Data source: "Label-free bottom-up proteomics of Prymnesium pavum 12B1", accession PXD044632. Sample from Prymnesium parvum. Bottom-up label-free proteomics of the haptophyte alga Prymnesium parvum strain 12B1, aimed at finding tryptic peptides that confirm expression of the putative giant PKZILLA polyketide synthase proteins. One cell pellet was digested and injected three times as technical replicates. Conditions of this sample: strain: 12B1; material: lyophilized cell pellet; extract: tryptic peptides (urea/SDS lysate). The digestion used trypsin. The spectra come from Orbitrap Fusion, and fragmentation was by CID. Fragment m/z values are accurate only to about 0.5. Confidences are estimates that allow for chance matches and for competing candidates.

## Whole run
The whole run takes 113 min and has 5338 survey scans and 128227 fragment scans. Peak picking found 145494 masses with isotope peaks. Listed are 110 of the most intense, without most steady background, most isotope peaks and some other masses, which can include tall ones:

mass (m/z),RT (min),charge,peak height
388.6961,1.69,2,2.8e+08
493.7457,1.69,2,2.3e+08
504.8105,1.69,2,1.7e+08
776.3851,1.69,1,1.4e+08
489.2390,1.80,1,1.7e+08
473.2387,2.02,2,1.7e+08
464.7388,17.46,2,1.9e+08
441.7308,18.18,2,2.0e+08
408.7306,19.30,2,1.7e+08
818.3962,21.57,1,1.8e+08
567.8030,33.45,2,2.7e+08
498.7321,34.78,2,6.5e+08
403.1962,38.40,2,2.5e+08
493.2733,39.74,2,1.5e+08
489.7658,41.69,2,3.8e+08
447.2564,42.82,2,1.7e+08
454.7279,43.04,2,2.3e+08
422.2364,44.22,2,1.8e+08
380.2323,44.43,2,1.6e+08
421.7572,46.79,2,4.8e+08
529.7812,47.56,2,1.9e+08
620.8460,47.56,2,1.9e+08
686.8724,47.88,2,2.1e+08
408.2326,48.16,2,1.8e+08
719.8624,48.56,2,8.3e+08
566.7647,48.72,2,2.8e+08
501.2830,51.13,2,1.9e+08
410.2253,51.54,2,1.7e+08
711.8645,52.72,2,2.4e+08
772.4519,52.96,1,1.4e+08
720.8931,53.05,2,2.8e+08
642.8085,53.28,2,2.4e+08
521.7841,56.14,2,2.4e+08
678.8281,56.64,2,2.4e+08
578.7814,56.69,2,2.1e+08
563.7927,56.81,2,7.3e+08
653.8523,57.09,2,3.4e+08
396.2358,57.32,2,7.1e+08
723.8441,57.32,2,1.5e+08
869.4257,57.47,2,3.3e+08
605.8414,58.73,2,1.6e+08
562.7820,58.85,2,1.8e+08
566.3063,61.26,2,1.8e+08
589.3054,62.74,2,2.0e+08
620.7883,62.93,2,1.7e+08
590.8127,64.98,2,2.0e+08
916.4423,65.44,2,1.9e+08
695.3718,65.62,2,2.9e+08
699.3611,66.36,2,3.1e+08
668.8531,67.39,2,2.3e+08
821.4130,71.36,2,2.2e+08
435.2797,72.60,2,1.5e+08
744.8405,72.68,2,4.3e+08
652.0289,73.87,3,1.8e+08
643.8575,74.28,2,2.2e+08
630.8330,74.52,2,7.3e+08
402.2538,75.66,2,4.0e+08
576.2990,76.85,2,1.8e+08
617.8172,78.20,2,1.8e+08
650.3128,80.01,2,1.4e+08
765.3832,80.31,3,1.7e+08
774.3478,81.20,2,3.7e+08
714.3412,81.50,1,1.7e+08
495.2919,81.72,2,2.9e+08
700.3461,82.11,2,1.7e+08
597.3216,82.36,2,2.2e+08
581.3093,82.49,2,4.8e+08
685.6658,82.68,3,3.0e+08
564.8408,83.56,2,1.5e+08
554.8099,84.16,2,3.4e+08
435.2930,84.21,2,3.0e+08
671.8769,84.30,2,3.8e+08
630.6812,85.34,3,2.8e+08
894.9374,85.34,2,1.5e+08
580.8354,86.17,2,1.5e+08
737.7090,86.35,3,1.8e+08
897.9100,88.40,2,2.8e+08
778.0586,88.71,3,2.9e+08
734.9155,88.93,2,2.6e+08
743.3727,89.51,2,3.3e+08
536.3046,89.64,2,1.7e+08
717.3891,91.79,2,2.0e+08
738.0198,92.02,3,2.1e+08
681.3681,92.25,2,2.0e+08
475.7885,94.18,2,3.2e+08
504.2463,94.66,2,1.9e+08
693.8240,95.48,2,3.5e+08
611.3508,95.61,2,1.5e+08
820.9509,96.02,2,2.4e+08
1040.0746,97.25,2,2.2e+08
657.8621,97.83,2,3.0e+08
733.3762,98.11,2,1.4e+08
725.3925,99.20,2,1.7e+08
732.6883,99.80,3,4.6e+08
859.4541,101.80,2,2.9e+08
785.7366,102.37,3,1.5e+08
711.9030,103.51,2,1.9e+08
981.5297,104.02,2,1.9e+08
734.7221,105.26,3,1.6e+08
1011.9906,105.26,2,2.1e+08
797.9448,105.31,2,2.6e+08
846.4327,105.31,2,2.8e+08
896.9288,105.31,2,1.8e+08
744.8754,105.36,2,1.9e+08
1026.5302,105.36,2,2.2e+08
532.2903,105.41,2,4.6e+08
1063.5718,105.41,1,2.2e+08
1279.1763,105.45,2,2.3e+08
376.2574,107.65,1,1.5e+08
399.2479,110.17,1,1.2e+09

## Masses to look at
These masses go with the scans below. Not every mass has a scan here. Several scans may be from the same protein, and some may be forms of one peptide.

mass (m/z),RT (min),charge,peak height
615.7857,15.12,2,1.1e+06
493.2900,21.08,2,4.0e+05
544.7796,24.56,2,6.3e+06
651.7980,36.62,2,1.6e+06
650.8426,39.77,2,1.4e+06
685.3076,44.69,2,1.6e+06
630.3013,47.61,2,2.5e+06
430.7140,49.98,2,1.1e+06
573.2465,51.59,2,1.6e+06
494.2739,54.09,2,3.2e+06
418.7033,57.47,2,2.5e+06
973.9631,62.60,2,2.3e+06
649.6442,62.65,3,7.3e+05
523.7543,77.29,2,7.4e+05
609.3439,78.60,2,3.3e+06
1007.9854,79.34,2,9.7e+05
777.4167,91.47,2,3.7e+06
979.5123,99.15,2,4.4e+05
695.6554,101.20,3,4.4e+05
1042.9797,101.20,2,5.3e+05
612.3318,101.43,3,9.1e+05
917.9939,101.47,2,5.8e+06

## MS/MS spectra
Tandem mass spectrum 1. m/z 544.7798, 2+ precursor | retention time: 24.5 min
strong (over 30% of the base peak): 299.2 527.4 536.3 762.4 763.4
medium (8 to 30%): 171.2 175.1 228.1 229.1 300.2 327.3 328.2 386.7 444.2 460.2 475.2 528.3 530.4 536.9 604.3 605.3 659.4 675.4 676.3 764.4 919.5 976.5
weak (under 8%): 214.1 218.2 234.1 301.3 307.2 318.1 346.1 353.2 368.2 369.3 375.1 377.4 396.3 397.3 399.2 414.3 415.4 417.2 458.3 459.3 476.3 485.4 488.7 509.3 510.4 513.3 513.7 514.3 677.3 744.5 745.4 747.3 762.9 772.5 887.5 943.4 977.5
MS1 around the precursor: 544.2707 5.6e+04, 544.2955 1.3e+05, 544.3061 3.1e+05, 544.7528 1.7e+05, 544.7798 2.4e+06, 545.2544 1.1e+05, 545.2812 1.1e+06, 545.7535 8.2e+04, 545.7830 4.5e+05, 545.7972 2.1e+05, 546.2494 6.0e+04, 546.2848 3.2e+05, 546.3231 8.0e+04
Ions assigned: {"b2": 171.2, "y2": 218.2, "b3": 228.1, "a4": 299.2, "b4": 327.3, "y3": 346.1, "b5-H2O": 396.3, "b5": 414.3, "y4-NH3": 458.3, "y9^2": 460.2, "y4": 475.2, "b6": 485.4, "y5": 604.3, "y6": 675.4, "y7-NH3": 745.4, "y7": 762.4}
Candidate: IGGVSAEEQAK (prob. 99%)

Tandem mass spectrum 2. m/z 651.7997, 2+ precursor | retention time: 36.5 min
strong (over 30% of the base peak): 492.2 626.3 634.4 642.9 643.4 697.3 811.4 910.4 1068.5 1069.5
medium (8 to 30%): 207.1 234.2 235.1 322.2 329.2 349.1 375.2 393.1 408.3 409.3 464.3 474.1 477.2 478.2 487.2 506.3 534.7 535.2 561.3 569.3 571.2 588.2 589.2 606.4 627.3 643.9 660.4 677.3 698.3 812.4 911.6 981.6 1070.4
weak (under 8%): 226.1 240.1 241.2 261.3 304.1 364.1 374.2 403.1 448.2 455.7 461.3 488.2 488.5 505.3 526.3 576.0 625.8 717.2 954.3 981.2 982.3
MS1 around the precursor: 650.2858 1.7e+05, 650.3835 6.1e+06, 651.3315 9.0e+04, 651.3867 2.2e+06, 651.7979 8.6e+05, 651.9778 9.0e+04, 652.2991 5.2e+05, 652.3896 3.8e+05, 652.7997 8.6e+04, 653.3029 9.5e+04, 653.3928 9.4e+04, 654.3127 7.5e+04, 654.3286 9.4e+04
Ions assigned: {"a2": 207.1, "y2": 234.2, "b2": 235.1, "b3-H2O": 304.1, "b3": 322.2, "y3": 349.1, "b4-H2O": 375.2, "b4": 393.1, "y9^2": 455.7, "a5": 464.3, "b5": 492.2, "y11^2": 534.7, "y5": 569.3, "b6-NH3": 589.2, "b6": 606.4, "y6": 626.3, "y6 M+1": 627.3, "precursor-H2O^2": 642.9, "b7-NH3": 660.4, "b7": 677.3, "y7": 697.3, "y7 M+1": 698.3, "y8": 811.4, "y8 M+1": 812.4, "y9": 910.4, "y9 M+1": 911.6, "y10": 981.6, "y11": 1068.5}
Candidate: YASAVNAGGYDSK (prob. 99%)

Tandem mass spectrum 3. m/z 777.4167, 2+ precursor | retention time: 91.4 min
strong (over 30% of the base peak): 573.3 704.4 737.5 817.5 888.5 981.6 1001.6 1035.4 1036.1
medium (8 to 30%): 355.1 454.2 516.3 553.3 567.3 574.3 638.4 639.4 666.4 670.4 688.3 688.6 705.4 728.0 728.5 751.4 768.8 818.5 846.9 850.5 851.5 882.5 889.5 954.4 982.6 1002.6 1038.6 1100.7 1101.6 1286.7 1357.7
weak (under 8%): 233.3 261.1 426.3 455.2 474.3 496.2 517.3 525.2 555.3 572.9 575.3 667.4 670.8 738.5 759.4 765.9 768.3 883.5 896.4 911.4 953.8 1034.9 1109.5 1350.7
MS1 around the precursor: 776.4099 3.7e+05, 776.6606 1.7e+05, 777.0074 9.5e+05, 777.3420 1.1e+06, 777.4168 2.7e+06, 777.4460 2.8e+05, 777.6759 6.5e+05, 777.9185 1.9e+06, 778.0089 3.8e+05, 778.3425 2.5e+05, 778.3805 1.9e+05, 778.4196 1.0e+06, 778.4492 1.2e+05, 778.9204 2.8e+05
Ions assigned: {"a5": 426.3, "b5": 454.2, "b5 M+1": 455.2, "y6": 516.3, "y6 M+1": 517.3, "a6": 525.2, "b6": 553.3, "y7-H2O": 555.3, "y7": 573.3, "y7 M+1": 574.3, "a7": 638.4, "b7": 666.4, "b7 M+1": 667.4, "y15-H2O^2": 670.4, "y8": 704.4, "y8 M+1": 705.4, "y16^2": 728.0, "b8": 737.5, "b8 M+1": 738.5, "y9": 817.5, "y9 M+1": 818.5, "b9": 850.5, "b9 M+1": 851.5, "y10": 888.5, "y10 M+1": 889.5, "b10": 981.6, "b10 M+1": 982.6, "y11": 1001.6, "y11 M+1": 1002.6, "b11": 1038.6, "y12": 1100.7, "y12 M+1": 1101.6, "y14": 1286.7, "b15": 1350.7, "y15": 1357.7}
Candidate: VPAGEVLALMGPSGAGK (prob. 99%)

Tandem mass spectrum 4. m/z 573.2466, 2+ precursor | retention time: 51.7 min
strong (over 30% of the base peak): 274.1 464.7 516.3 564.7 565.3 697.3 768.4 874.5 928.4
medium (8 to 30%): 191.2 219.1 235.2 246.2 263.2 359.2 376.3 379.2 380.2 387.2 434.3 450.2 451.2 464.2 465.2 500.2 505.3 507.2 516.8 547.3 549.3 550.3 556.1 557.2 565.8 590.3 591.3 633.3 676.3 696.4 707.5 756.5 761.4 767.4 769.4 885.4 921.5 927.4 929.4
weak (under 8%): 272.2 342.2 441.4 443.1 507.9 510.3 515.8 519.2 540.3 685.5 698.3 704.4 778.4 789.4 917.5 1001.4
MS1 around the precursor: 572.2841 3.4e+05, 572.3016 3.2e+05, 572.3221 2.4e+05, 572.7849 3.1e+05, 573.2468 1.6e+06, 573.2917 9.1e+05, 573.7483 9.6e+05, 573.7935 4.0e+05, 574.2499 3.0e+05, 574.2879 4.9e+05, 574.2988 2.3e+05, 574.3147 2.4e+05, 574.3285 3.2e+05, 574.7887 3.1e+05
Ions assigned: {"a2": 191.2, "b2": 219.1, "b3": 379.2, "y4": 434.3, "b4": 450.2, "y8^2": 464.7, "y5": 549.3, "precursor-H2O^2": 564.7, "y6": 696.4, "y7": 767.4, "y8": 927.4, "b8": 928.4, "b8 M+1": 929.4}
Candidate: FAC[Carbamidomethyl]AFDDTAK (prob. 99%)

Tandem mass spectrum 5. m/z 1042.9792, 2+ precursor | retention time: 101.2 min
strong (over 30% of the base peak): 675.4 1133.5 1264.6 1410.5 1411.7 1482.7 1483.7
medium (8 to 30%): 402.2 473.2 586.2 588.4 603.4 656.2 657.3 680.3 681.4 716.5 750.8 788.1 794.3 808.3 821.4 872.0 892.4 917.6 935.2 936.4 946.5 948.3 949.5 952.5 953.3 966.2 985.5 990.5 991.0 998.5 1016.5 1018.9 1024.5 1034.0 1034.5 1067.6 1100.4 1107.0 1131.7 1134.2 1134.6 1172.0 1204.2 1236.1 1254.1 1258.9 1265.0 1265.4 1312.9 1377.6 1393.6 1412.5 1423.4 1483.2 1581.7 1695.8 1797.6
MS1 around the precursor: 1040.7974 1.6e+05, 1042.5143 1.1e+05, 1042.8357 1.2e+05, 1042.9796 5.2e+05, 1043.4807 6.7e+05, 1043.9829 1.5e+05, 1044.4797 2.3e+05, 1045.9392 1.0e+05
Ions assigned: {"y3": 402.2, "y4": 473.2, "b6-NH3": 586.2, "y5": 588.4, "b6": 603.4, "b7-NH3": 657.3, "y6": 675.4, "b8": 821.4, "b9": 952.5, "precursor-H2O^2": 1034.0, "y10": 1133.5, "y11": 1264.6, "b13-NH3": 1393.6, "b13": 1410.5, "y12": 1411.7, "y13": 1482.7, "y14": 1581.7, "y15": 1695.8}
Candidate: GGFQNVAFMGQC[Carbamidomethyl]ISDANLR (prob. 99%)

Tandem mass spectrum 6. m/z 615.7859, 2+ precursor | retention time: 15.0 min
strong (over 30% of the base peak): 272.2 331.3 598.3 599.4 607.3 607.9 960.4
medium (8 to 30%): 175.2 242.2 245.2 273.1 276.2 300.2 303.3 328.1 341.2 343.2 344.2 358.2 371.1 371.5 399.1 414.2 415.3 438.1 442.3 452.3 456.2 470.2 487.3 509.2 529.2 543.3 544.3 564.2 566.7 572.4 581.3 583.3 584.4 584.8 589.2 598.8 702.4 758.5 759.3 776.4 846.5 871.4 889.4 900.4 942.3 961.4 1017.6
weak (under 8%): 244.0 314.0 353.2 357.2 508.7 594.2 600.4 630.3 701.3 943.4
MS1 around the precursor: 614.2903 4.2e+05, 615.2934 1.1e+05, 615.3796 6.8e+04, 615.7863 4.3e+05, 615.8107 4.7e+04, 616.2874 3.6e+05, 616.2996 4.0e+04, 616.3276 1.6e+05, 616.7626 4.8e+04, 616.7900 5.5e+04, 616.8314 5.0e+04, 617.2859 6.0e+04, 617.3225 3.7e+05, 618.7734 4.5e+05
Ions assigned: {"y1": 175.2, "y2 or b3": 272.2, "y3": 343.2, "a5": 358.2, "y4": 414.2, "y12^2": 508.7, "y5": 543.3, "y7": 701.3, "y8": 758.5}
Candidate: VDGGGSGSAEAAPR (prob. 99%)

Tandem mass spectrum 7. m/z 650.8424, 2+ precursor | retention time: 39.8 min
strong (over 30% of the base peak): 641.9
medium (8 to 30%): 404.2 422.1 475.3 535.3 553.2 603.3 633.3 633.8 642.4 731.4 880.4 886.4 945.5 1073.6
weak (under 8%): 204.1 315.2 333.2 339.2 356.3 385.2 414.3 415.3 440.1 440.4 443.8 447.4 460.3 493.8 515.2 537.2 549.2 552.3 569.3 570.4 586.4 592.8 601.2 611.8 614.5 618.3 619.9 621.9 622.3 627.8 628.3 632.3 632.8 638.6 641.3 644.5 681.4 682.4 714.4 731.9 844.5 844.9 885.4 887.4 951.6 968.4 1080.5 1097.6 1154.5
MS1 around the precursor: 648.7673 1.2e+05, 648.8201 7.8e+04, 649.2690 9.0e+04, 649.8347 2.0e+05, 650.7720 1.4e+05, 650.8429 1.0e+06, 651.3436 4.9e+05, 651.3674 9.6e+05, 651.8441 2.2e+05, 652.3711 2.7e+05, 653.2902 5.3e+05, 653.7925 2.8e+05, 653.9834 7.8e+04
Ions assigned: {"y2": 204.1, "y3-H2O": 315.2, "y3": 333.2, "b3-NH3": 339.2, "b3": 356.3, "y4": 404.2, "y5": 475.3, "b5-H2O": 552.3, "b5-NH3": 553.2, "b5": 570.4, "y6-NH3": 586.4, "y6": 603.3, "precursor-H2O^2": 641.9, "b6-NH3": 681.4, "y7-NH3": 714.4, "y7": 731.4, "y8": 844.5, "b8-NH3": 880.4, "y9": 945.5, "b9-NH3": 951.6, "b9": 968.4, "y10": 1073.6, "b10-NH3": 1080.5, "b10": 1097.6, "b11": 1154.5}
Candidate: QVQTLQQAAEGK (prob. 99%)

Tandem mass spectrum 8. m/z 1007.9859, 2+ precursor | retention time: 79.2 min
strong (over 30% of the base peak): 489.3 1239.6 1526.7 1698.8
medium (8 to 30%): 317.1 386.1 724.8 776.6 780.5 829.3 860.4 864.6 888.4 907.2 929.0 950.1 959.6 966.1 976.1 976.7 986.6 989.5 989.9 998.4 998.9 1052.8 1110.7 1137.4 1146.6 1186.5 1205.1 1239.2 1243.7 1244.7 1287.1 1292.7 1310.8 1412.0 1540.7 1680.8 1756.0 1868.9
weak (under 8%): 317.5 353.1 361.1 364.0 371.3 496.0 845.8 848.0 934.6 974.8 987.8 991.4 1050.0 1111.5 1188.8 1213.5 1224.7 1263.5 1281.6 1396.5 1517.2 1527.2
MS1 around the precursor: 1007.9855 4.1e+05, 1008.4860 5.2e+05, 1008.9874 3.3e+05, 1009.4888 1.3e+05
Ions assigned: {"y3": 317.1, "b3-H2O": 386.1, "y5": 489.3, "y8": 776.6, "b7": 829.3, "y17-H2O^2": 848.0, "y9-NH3": 888.4, "precursor-H2O^2": 998.9, "b10": 1110.7, "y12": 1186.5, "b11": 1239.6, "b12-H2O": 1292.7, "b12": 1310.8, "b14": 1526.7, "y15": 1540.7, "b16-H2O": 1680.8, "b16": 1698.8, "b17": 1756.0, "b18": 1868.9}
Candidate: [Acetyl]-METAPTRPIAEATDGDGLK (prob. 99%)

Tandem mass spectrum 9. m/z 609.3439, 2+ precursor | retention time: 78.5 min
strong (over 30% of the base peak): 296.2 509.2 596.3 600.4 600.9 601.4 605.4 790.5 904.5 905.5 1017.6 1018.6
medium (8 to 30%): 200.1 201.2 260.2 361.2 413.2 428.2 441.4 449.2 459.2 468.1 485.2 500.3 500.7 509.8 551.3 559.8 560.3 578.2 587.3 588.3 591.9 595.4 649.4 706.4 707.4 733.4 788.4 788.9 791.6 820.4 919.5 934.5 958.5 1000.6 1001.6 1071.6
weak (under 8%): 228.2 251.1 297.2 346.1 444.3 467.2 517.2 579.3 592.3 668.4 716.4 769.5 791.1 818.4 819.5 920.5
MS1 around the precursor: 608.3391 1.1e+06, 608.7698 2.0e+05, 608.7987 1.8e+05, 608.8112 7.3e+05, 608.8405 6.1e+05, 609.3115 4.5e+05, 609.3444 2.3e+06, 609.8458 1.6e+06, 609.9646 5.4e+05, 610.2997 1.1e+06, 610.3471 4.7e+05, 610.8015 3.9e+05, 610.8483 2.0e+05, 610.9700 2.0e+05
Ions assigned: {"b2": 201.2, "y2": 260.2, "b3-H2O": 296.2, "y3": 361.2, "b4": 428.2, "b5-H2O": 467.2, "b5": 485.2, "y9^2": 509.2, "y10^2": 559.8, "b6-H2O": 595.4, "b6-NH3": 596.3, "precursor-H2O^2": 600.4, "y5": 605.4, "y6-NH3": 716.4, "y6": 733.4, "y7": 790.5, "y8": 904.5, "y8 M+1": 905.5, "b9": 958.5, "y9-NH3": 1000.6, "y9": 1017.6, "y9 M+1": 1018.6, "b10": 1071.6}
Candidate: VTLNGQPFTLK (prob. 99%)

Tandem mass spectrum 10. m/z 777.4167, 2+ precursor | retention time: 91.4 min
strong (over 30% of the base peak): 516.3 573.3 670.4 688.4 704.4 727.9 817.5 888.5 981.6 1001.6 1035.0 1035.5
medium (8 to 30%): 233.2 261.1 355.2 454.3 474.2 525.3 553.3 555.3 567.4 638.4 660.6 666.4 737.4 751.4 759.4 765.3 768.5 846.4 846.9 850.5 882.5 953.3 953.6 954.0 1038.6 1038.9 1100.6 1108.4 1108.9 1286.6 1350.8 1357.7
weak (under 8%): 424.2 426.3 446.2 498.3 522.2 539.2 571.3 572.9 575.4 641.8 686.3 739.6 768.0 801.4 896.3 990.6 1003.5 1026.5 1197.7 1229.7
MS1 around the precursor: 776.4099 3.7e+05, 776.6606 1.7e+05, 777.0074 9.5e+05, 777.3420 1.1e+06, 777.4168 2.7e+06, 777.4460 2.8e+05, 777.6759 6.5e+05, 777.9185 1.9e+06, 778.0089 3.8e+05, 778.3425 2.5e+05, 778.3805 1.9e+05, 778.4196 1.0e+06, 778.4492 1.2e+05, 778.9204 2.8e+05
The same precursor as scan 3 and at about the same time. Shared peaks include that scan's y8, y9, y10, y11, y12, y14, y15 and y16^2.
Ions assigned: {"a5": 426.3, "b5": 454.3, "y6-H2O": 498.3, "y6": 516.3, "a6": 525.3, "b6": 553.3, "y7-H2O": 555.3, "y7": 573.3, "a7": 638.4, "b7": 666.4, "y15-H2O^2": 670.4, "y8-H2O": 686.3, "y8": 704.4, "y16^2": 727.9, "b8": 737.4, "precursor-H2O^2": 768.5, "y9": 817.5, "b9": 850.5, "y10": 888.5, "b10": 981.6, "y11": 1001.6, "b11": 1038.6, "y12": 1100.6, "y13": 1229.7, "y14": 1286.6, "b15": 1350.8, "y15": 1357.7}
Candidate: VPAGEVLALMGPSGAGK (prob. 99%)

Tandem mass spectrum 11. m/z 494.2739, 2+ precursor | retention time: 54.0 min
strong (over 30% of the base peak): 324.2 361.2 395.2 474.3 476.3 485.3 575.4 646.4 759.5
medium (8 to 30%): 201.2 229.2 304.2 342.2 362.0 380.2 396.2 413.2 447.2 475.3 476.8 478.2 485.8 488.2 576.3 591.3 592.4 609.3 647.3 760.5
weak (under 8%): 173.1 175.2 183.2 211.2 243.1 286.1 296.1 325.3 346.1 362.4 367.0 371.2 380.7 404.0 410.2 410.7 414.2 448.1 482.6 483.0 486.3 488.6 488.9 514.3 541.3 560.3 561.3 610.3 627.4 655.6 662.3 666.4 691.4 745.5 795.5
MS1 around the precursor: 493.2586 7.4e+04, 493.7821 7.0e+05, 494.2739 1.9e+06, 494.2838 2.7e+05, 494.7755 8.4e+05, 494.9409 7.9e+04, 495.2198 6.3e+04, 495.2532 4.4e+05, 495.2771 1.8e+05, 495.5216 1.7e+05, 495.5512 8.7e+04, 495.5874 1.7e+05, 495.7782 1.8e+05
Ions assigned: {"y1": 175.2, "a2": 201.2, "b2-H2O": 211.2, "b2": 229.2, "y2-H2O": 286.1, "y2": 304.2, "b3-H2O or y6^2": 324.2, "b3": 342.2, "y3": 361.2, "y3 M+1": 362.0, "y7^2": 380.2, "b4-H2O": 395.2, "b4-H2O M+1": 396.2, "b4": 413.2, "y4": 474.3, "y4 M+1": 475.3, "precursor-H2O^2": 485.3, "b5": 514.3, "y5": 575.4, "y5 M+1": 576.3, "b6": 627.4, "y6": 646.4, "y6 M+1": 647.3, "b7-H2O": 666.4, "y7": 759.5, "y7 M+1": 760.5, "b8-H2O": 795.5}
Candidate: EVLATLGER (prob. 99%)

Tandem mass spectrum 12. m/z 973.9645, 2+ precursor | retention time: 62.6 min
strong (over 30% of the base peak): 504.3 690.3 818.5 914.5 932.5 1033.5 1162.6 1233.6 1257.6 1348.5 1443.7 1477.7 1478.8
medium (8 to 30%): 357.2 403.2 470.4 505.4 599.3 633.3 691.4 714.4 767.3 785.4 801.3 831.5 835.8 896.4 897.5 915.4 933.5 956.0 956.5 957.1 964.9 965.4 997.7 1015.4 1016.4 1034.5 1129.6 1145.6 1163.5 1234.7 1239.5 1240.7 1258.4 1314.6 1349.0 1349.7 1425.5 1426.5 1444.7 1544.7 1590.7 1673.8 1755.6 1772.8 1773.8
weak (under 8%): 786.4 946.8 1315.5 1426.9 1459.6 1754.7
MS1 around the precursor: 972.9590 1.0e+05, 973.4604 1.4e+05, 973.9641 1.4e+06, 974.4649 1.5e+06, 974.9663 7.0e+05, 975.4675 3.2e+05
Ions assigned: {"b4": 357.2, "y3": 403.2, "b5": 470.4, "y4": 504.3, "y4 M+1": 505.4, "b6": 599.3, "y5": 633.3, "y6": 690.3, "y6 M+1": 691.4, "b7": 714.4, "b8-H2O": 767.3, "b8": 785.4, "b8 M+1": 786.4, "y7-NH3": 801.3, "y7": 818.5, "y15^2": 831.5, "b9-H2O": 896.4, "b9-H2O M+1": 897.5, "b9": 914.5, "b9 M+1": 915.4, "y8": 932.5, "y8 M+1": 933.5, "precursor-H2O^2": 964.9, "b10": 1015.4, "y9-NH3": 1016.4, "y9": 1033.5, "y9 M+1": 1034.5, "b11": 1129.6, "y10-NH3": 1145.6, "y10": 1162.6, "y10 M+1": 1163.5, "y11": 1233.6, "y11 M+1": 1234.7, "b12-H2O": 1239.5, "b12-H2O M+1": 1240.7, "b12": 1257.6, "b13": 1314.6, "b13 M+1": 1315.5, "y12": 1348.5, "b14": 1443.7, "b14 M+1": 1444.7, "y13-H2O": 1459.6, "y13": 1477.7, "y13 M+1": 1478.8, "b15": 1544.7, "y14": 1590.7, "b16": 1673.8, "b17-H2O": 1754.7, "b17-H2O M+1": 1755.6, "b17": 1772.8, "b17 M+1": 1773.8}
Candidate: LTAALEDAETNQGETEVR (prob. 99%)

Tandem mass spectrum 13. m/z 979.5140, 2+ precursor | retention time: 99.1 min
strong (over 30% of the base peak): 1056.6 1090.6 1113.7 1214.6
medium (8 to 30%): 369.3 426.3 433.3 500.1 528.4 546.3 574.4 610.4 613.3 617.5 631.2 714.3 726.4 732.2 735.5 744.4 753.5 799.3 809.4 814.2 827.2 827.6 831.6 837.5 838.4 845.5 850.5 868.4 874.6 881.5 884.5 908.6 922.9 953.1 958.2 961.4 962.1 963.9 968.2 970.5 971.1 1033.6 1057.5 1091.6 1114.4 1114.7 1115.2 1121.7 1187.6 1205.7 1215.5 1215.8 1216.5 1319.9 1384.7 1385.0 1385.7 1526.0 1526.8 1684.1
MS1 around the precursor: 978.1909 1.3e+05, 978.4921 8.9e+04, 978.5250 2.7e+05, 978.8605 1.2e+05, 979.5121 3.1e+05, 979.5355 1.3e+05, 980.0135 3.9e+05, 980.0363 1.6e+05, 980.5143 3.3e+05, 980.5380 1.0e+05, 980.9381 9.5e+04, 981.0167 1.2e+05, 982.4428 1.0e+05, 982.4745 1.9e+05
Ions assigned: {"y4": 433.3, "y5-H2O": 528.4, "y5": 546.3, "b5": 574.4, "b6-H2O": 613.3, "y6": 617.5, "b6": 631.2, "y7-H2O": 714.3, "b7-H2O": 726.4, "y7": 732.2, "b7": 744.4, "y8": 831.6, "b8": 845.5, "b9-H2O": 884.5, "precursor-H2O^2": 970.5, "y10": 1056.6, "y10 M+1": 1057.5, "y11": 1113.7, "y12": 1214.6, "y12 M+1": 1215.5, "y14": 1384.7, "b15": 1526.0, "b15 M+1": 1526.8}
Candidate: LSMELGLTGPQVDALSAQK (prob. 99%)

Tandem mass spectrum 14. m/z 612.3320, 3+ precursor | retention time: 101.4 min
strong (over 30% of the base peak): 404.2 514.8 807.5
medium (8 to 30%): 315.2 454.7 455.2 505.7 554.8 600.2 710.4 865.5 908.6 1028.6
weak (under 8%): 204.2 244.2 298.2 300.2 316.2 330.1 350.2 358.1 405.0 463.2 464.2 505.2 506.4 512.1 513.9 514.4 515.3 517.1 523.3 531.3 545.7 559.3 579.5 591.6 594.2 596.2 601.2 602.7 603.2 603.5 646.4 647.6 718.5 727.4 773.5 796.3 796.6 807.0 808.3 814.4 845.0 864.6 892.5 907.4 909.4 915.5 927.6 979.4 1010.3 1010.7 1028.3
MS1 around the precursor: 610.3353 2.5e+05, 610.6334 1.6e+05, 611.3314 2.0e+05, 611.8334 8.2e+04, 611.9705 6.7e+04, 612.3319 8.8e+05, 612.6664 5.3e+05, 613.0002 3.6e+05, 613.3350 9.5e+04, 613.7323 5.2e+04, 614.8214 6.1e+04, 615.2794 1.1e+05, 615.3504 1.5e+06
Ions assigned: {"y2": 204.2, "b3-H2O": 298.2, "y3-NH3": 350.2, "y9^2": 404.2, "y10^2": 454.7, "b10-H2O^2": 505.7, "b10^2": 514.8, "y12^2": 554.8, "y8": 710.4, "b7": 727.4, "y9": 807.5, "y9 M+1": 808.3, "b18^2": 845.0, "y10": 908.6, "y10 M+1": 909.4, "b9": 927.6, "b10": 1028.6}
Candidate: TTLLNALSLTPGGGTAYGK (prob. 99%)

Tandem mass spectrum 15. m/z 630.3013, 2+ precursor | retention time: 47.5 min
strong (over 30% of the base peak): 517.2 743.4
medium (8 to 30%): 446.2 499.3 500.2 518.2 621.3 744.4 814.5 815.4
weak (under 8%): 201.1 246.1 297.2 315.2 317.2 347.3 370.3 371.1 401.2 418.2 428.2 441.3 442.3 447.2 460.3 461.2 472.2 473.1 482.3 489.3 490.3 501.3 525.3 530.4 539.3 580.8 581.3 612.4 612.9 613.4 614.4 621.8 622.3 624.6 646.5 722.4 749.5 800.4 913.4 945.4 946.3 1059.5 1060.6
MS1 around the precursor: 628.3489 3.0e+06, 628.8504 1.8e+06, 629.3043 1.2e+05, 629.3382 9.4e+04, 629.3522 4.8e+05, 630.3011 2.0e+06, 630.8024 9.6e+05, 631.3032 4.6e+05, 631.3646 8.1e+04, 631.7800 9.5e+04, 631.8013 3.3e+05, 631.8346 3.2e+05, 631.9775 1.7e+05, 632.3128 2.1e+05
Ions assigned: {"b3-H2O": 297.2, "b3": 315.2, "y3": 347.3, "a4": 418.2, "b4": 446.2, "b4 M+1": 447.2, "y4": 460.3, "y4 M+1": 461.2, "a5": 489.3, "b5-H2O": 499.3, "b5-NH3": 500.2, "b5-NH3 M+1": 501.3, "b5": 517.2, "b5 M+1": 518.2, "y10^2": 530.4, "y11^2": 580.8, "precursor-H2O^2": 621.3, "y7": 743.4, "y7 M+1": 744.4, "b8": 800.4, "y8": 814.5, "y8 M+1": 815.4, "y9": 945.4, "y9 M+1": 946.3, "y10": 1059.5, "y10 M+1": 1060.6}
Candidate: VTNMAPGELGDR (prob. 99%)

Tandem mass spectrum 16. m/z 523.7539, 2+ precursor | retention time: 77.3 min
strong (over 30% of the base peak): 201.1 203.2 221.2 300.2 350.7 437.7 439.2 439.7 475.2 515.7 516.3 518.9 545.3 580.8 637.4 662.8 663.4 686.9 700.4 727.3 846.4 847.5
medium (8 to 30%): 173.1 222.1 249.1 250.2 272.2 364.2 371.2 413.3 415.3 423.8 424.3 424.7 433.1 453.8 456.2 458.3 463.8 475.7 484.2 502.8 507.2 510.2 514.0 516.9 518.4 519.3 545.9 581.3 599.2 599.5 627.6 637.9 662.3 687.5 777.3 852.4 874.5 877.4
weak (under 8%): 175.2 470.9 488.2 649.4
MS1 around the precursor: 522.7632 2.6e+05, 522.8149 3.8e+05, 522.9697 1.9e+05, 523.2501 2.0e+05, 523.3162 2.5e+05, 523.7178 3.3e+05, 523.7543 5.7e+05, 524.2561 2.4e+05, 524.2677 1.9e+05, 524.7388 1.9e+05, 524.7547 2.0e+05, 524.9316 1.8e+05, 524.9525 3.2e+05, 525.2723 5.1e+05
Ions assigned: nothing assigned
Candidate: none found

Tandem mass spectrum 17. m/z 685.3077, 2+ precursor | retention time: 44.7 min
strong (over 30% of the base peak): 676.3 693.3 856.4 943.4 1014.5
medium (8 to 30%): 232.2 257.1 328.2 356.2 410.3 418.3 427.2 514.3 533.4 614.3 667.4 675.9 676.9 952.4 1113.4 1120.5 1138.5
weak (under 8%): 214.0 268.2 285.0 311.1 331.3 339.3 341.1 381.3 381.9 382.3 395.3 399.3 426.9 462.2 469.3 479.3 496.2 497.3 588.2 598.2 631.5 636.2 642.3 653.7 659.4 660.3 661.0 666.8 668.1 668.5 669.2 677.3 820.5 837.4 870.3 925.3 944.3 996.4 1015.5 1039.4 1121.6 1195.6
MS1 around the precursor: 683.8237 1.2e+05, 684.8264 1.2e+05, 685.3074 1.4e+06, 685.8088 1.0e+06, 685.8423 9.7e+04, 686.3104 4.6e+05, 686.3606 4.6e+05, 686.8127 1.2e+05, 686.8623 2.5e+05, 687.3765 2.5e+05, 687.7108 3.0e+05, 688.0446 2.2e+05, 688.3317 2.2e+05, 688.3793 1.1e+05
Ions assigned: {"y2-H2O": 214.0, "y2": 232.2, "b3": 257.1, "a4": 328.2, "y3": 331.3, "b4-NH3": 339.3, "b4": 356.2, "a5": 399.3, "b5-NH3": 410.3, "y4": 418.3, "b5": 427.2, "b6-NH3": 497.3, "b6": 514.3, "y5": 533.4, "y11^2": 614.3, "b7-H2O": 659.4, "b7-NH3": 660.3, "precursor-H2O^2": 676.3, "y6": 693.3, "b8": 837.4, "y7": 856.4, "y8": 943.4, "y8 M+1": 944.3, "b9": 952.4, "y9-H2O": 996.4, "y9": 1014.5, "y9 M+1": 1015.5, "b10": 1039.4, "y10": 1113.4, "b11-H2O": 1120.5, "b11": 1138.5, "b12": 1195.6}
Candidate: AANVASYC[Carbamidomethyl]DSVGR (prob. 99%)

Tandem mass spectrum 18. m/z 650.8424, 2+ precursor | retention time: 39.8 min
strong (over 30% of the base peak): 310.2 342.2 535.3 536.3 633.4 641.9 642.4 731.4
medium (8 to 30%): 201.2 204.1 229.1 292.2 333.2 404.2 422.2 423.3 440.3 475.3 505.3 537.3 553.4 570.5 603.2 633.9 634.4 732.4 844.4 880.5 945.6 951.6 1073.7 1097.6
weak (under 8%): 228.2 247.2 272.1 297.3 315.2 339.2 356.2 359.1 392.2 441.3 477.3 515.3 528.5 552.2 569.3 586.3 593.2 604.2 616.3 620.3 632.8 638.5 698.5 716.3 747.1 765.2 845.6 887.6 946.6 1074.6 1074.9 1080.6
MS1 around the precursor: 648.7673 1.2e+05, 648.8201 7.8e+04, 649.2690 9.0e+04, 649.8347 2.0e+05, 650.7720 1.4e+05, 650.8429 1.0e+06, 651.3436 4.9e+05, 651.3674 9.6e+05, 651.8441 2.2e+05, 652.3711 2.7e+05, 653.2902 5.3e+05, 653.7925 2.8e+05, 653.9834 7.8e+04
Same precursor as scan 7 and at about the same time. The peaks in common include that scan's y2, y3, y4, y5, y7, y8, y9 and y10.
Ions assigned: {"y2": 204.1, "b2": 228.2, "y3-H2O": 315.2, "y3": 333.2, "b3-NH3": 339.2, "b3": 356.2, "y4": 404.2, "b4-NH3": 440.3, "b4-NH3 M+1": 441.3, "y5": 475.3, "b5-NH3": 553.4, "b5": 570.5, "y6-NH3": 586.3, "precursor-H2O^2": 641.9, "b6": 698.5, "y7": 731.4, "y7 M+1": 732.4, "y8": 844.4, "y8 M+1": 845.6, "b8-NH3": 880.5, "y9": 945.6, "y9 M+1": 946.6, "b9-NH3": 951.6, "y10": 1073.7, "y10 M+1": 1074.6, "b10-NH3": 1080.6, "b10": 1097.6}
Candidate: QVQTLQQAAEGK (prob. 99%)

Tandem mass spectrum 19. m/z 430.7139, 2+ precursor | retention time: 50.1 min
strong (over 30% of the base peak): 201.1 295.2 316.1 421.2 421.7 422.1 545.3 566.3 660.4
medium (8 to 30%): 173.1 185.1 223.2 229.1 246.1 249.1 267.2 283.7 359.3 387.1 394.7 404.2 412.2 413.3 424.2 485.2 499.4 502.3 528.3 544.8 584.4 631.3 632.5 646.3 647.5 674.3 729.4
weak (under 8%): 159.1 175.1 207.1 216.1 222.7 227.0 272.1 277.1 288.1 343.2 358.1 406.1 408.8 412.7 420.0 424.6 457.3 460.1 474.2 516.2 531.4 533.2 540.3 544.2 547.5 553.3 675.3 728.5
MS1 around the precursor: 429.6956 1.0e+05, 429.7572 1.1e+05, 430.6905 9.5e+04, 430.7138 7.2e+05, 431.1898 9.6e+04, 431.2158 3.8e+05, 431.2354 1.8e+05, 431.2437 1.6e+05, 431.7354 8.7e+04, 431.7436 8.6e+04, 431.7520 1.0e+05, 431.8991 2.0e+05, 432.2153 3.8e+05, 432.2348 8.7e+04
Ions assigned: {"y1": 175.1, "y2": 246.1, "a2": 288.1, "b2": 316.1, "y3 or a3": 359.3, "b3": 387.1, "precursor-H2O^2": 422.1, "y4-NH3": 457.3, "b4": 502.3, "y5-NH3": 528.3, "y5": 545.3, "y6": 674.3, "y6 M+1": 675.3}
Candidate: WEADLAR (prob. 99%)

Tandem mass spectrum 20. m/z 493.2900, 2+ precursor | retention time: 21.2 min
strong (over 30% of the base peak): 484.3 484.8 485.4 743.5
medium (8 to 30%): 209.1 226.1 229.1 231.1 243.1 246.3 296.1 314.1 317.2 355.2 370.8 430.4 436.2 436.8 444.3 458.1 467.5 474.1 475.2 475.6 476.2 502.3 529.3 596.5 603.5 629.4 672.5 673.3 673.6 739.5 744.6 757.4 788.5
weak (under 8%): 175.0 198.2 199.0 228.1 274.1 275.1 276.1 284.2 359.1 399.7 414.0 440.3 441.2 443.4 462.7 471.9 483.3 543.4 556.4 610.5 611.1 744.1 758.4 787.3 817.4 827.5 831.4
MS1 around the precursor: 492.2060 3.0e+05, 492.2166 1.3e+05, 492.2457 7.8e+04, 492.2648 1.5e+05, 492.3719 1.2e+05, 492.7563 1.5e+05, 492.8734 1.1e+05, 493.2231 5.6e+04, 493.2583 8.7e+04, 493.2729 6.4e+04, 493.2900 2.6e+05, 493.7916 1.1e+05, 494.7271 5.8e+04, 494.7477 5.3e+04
Ions assigned: {"y1": 175.0, "b2-NH3": 226.1, "y2-H2O": 228.1, "y2-NH3": 229.1, "b2": 243.1, "y2": 246.3, "b3-H2O": 296.1, "b3": 314.1, "y3": 317.2, "y4": 430.4, "b4": 443.4, "precursor-H2O^2": 484.3, "y5": 543.4, "b5": 556.4, "y6": 672.5, "y6 M+1": 673.3, "y7": 743.5}
Candidate: NKAEILAAR (prob. 99%)

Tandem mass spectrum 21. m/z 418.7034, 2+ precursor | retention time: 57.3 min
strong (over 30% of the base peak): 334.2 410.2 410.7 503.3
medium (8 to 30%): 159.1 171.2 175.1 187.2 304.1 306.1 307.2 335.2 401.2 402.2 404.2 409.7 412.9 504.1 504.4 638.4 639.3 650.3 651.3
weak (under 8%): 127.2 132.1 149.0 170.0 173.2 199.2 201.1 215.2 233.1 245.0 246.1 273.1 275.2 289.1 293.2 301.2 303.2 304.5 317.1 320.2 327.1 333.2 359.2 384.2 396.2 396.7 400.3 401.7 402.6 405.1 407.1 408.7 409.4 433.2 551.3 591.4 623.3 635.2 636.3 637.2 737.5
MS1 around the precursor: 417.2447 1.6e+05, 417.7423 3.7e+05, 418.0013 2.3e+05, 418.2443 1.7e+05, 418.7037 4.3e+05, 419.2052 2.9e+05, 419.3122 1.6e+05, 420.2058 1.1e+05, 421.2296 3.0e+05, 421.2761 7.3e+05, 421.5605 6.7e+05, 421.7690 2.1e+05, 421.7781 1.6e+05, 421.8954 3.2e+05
Ions assigned: {"y1": 175.1, "b2": 187.2, "y2": 246.1, "a3": 306.1, "b3": 334.2, "precursor-H2O^2": 409.7, "y4": 503.3, "y4 M+1": 504.1, "b5": 591.4, "y5": 650.3, "y5 M+1": 651.3}
Candidate: DAFWAAR (prob. 90%)

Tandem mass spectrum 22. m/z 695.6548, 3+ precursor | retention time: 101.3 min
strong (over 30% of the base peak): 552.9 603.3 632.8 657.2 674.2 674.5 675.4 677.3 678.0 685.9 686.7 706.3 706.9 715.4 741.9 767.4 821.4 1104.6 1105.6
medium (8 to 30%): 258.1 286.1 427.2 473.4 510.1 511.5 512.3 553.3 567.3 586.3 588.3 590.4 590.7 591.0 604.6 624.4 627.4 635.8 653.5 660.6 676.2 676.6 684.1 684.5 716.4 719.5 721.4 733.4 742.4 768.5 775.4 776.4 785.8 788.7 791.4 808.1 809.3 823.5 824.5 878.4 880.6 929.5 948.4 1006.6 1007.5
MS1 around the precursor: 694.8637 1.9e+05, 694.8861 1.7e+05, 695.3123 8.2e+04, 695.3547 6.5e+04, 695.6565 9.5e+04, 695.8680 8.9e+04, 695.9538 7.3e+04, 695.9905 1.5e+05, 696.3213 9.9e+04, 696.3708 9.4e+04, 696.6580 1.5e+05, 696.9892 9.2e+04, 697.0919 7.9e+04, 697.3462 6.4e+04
The same neutral mass as scan 5, at another charge and at about the same time. Shared peaks include scan 5's b6, b8, y4, y5 and y6.
Ions assigned: {"y4": 473.4, "y10^2": 567.3, "b6-NH3": 586.3, "y5": 588.3, "b6": 603.3, "y11^2": 632.8, "b7": 674.2, "y6": 675.4, "y13^2": 741.9, "y14^2": 791.4, "b8": 821.4, "y8": 948.4}
Candidate: GGFQNVAFMGQC[Carbamidomethyl]ISDANLR (prob. 99%)

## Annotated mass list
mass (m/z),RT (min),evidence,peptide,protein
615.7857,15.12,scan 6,VDGGGSGSAEAAPR,BZIP domain-containing protein (A0AB34IST7)
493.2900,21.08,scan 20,NKAEILAAR,Uncharacterized protein (A0AB34IW11)
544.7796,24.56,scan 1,IGGVSAEEQAK,Glycosyl transferase family 1 domain-containing protein (A0AB34JJ74)
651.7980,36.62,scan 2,YASAVNAGGYDSK,Uncharacterized protein (A0AB34IW11)
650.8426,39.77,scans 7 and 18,QVQTLQQAAEGK,BZIP domain-containing protein (A0AB34IST7)
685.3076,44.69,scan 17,AANVASYC[Carbamidomethyl]DSVGR,ABC transporter domain-containing protein (A0AB34IN09)
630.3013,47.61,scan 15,VTNMAPGELGDR,ABC transporter domain-containing protein (A0AB34IN09)
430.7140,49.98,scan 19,WEADLAR,Uncharacterized protein (A0AB34IW11)
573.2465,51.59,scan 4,FAC[Carbamidomethyl]AFDDTAK,PCI domain-containing protein (A0AB34K7W8)
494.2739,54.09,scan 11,EVLATLGER,ABC transporter domain-containing protein (A0AB34IN09)
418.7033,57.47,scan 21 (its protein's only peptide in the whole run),DAFWAAR,Uncharacterized protein (A0AB34JE82) (rests on one peptide)
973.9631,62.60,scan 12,LTAALEDAETNQGETEVR,PCI domain-containing protein (A0AB34K7W8)
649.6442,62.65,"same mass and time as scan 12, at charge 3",LTAALEDAETNQGETEVR,PCI domain-containing protein (A0AB34K7W8)
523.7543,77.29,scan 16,unassigned,-
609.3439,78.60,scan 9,VTLNGQPFTLK,ABC transporter domain-containing protein (A0AB34IN09)
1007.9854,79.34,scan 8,[Acetyl]-METAPTRPIAEATDGDGLK,Uncharacterized protein (A0AB34IW11)
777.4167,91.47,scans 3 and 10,VPAGEVLALMGPSGAGK,ABC transporter domain-containing protein (A0AB34IN09)
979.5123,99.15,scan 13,LSMELGLTGPQVDALSAQK,BZIP domain-containing protein (A0AB34IST7)
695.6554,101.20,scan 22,GGFQNVAFMGQC[Carbamidomethyl]ISDANLR,Glycosyl transferase family 1 domain-containing protein (A0AB34JJ74)
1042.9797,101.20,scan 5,GGFQNVAFMGQC[Carbamidomethyl]ISDANLR,Glycosyl transferase family 1 domain-containing protein (A0AB34JJ74)
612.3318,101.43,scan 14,TTLLNALSLTPGGGTAYGK,ABC transporter domain-containing protein (A0AB34IN09)
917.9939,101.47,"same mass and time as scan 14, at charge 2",TTLLNALSLTPGGGTAYGK,ABC transporter domain-containing protein (A0AB34IN09)

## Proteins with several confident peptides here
- Scans 1, 5 and 22: 2 peptides of Glycosyl transferase family 1 domain-containing protein (AB1Y20_022322, A0AB34JJ74). These scans cover residues 124-142 and 369-379 of its 414 residues.
- Scans 2, 8, 19 and 20: 4 peptides of Uncharacterized protein (AB1Y20_007663, A0AB34IW11). These scans cover residues 1-19, 67-75, 110-116 and 258-270 of its 760 residues.
- Scans 3, 9, 10, 11, 14, 15 and 17: 6 peptides of ABC transporter domain-containing protein (AB1Y20_013293, A0AB34IN09). These scans cover residues 230-242, 282-293, 553-561 and 672-718 of its 1292 residues.
- Scans 4 and 12: 2 peptides of PCI domain-containing protein (AB1Y20_000231, A0AB34K7W8). These scans cover residues 28-37 and 83-100 of its 388 residues.
- Scans 6, 7, 13 and 18: 3 peptides of BZIP domain-containing protein (AB1Y20_007769, A0AB34IST7). These scans cover residues 167-192 and 407-425 of its 496 residues.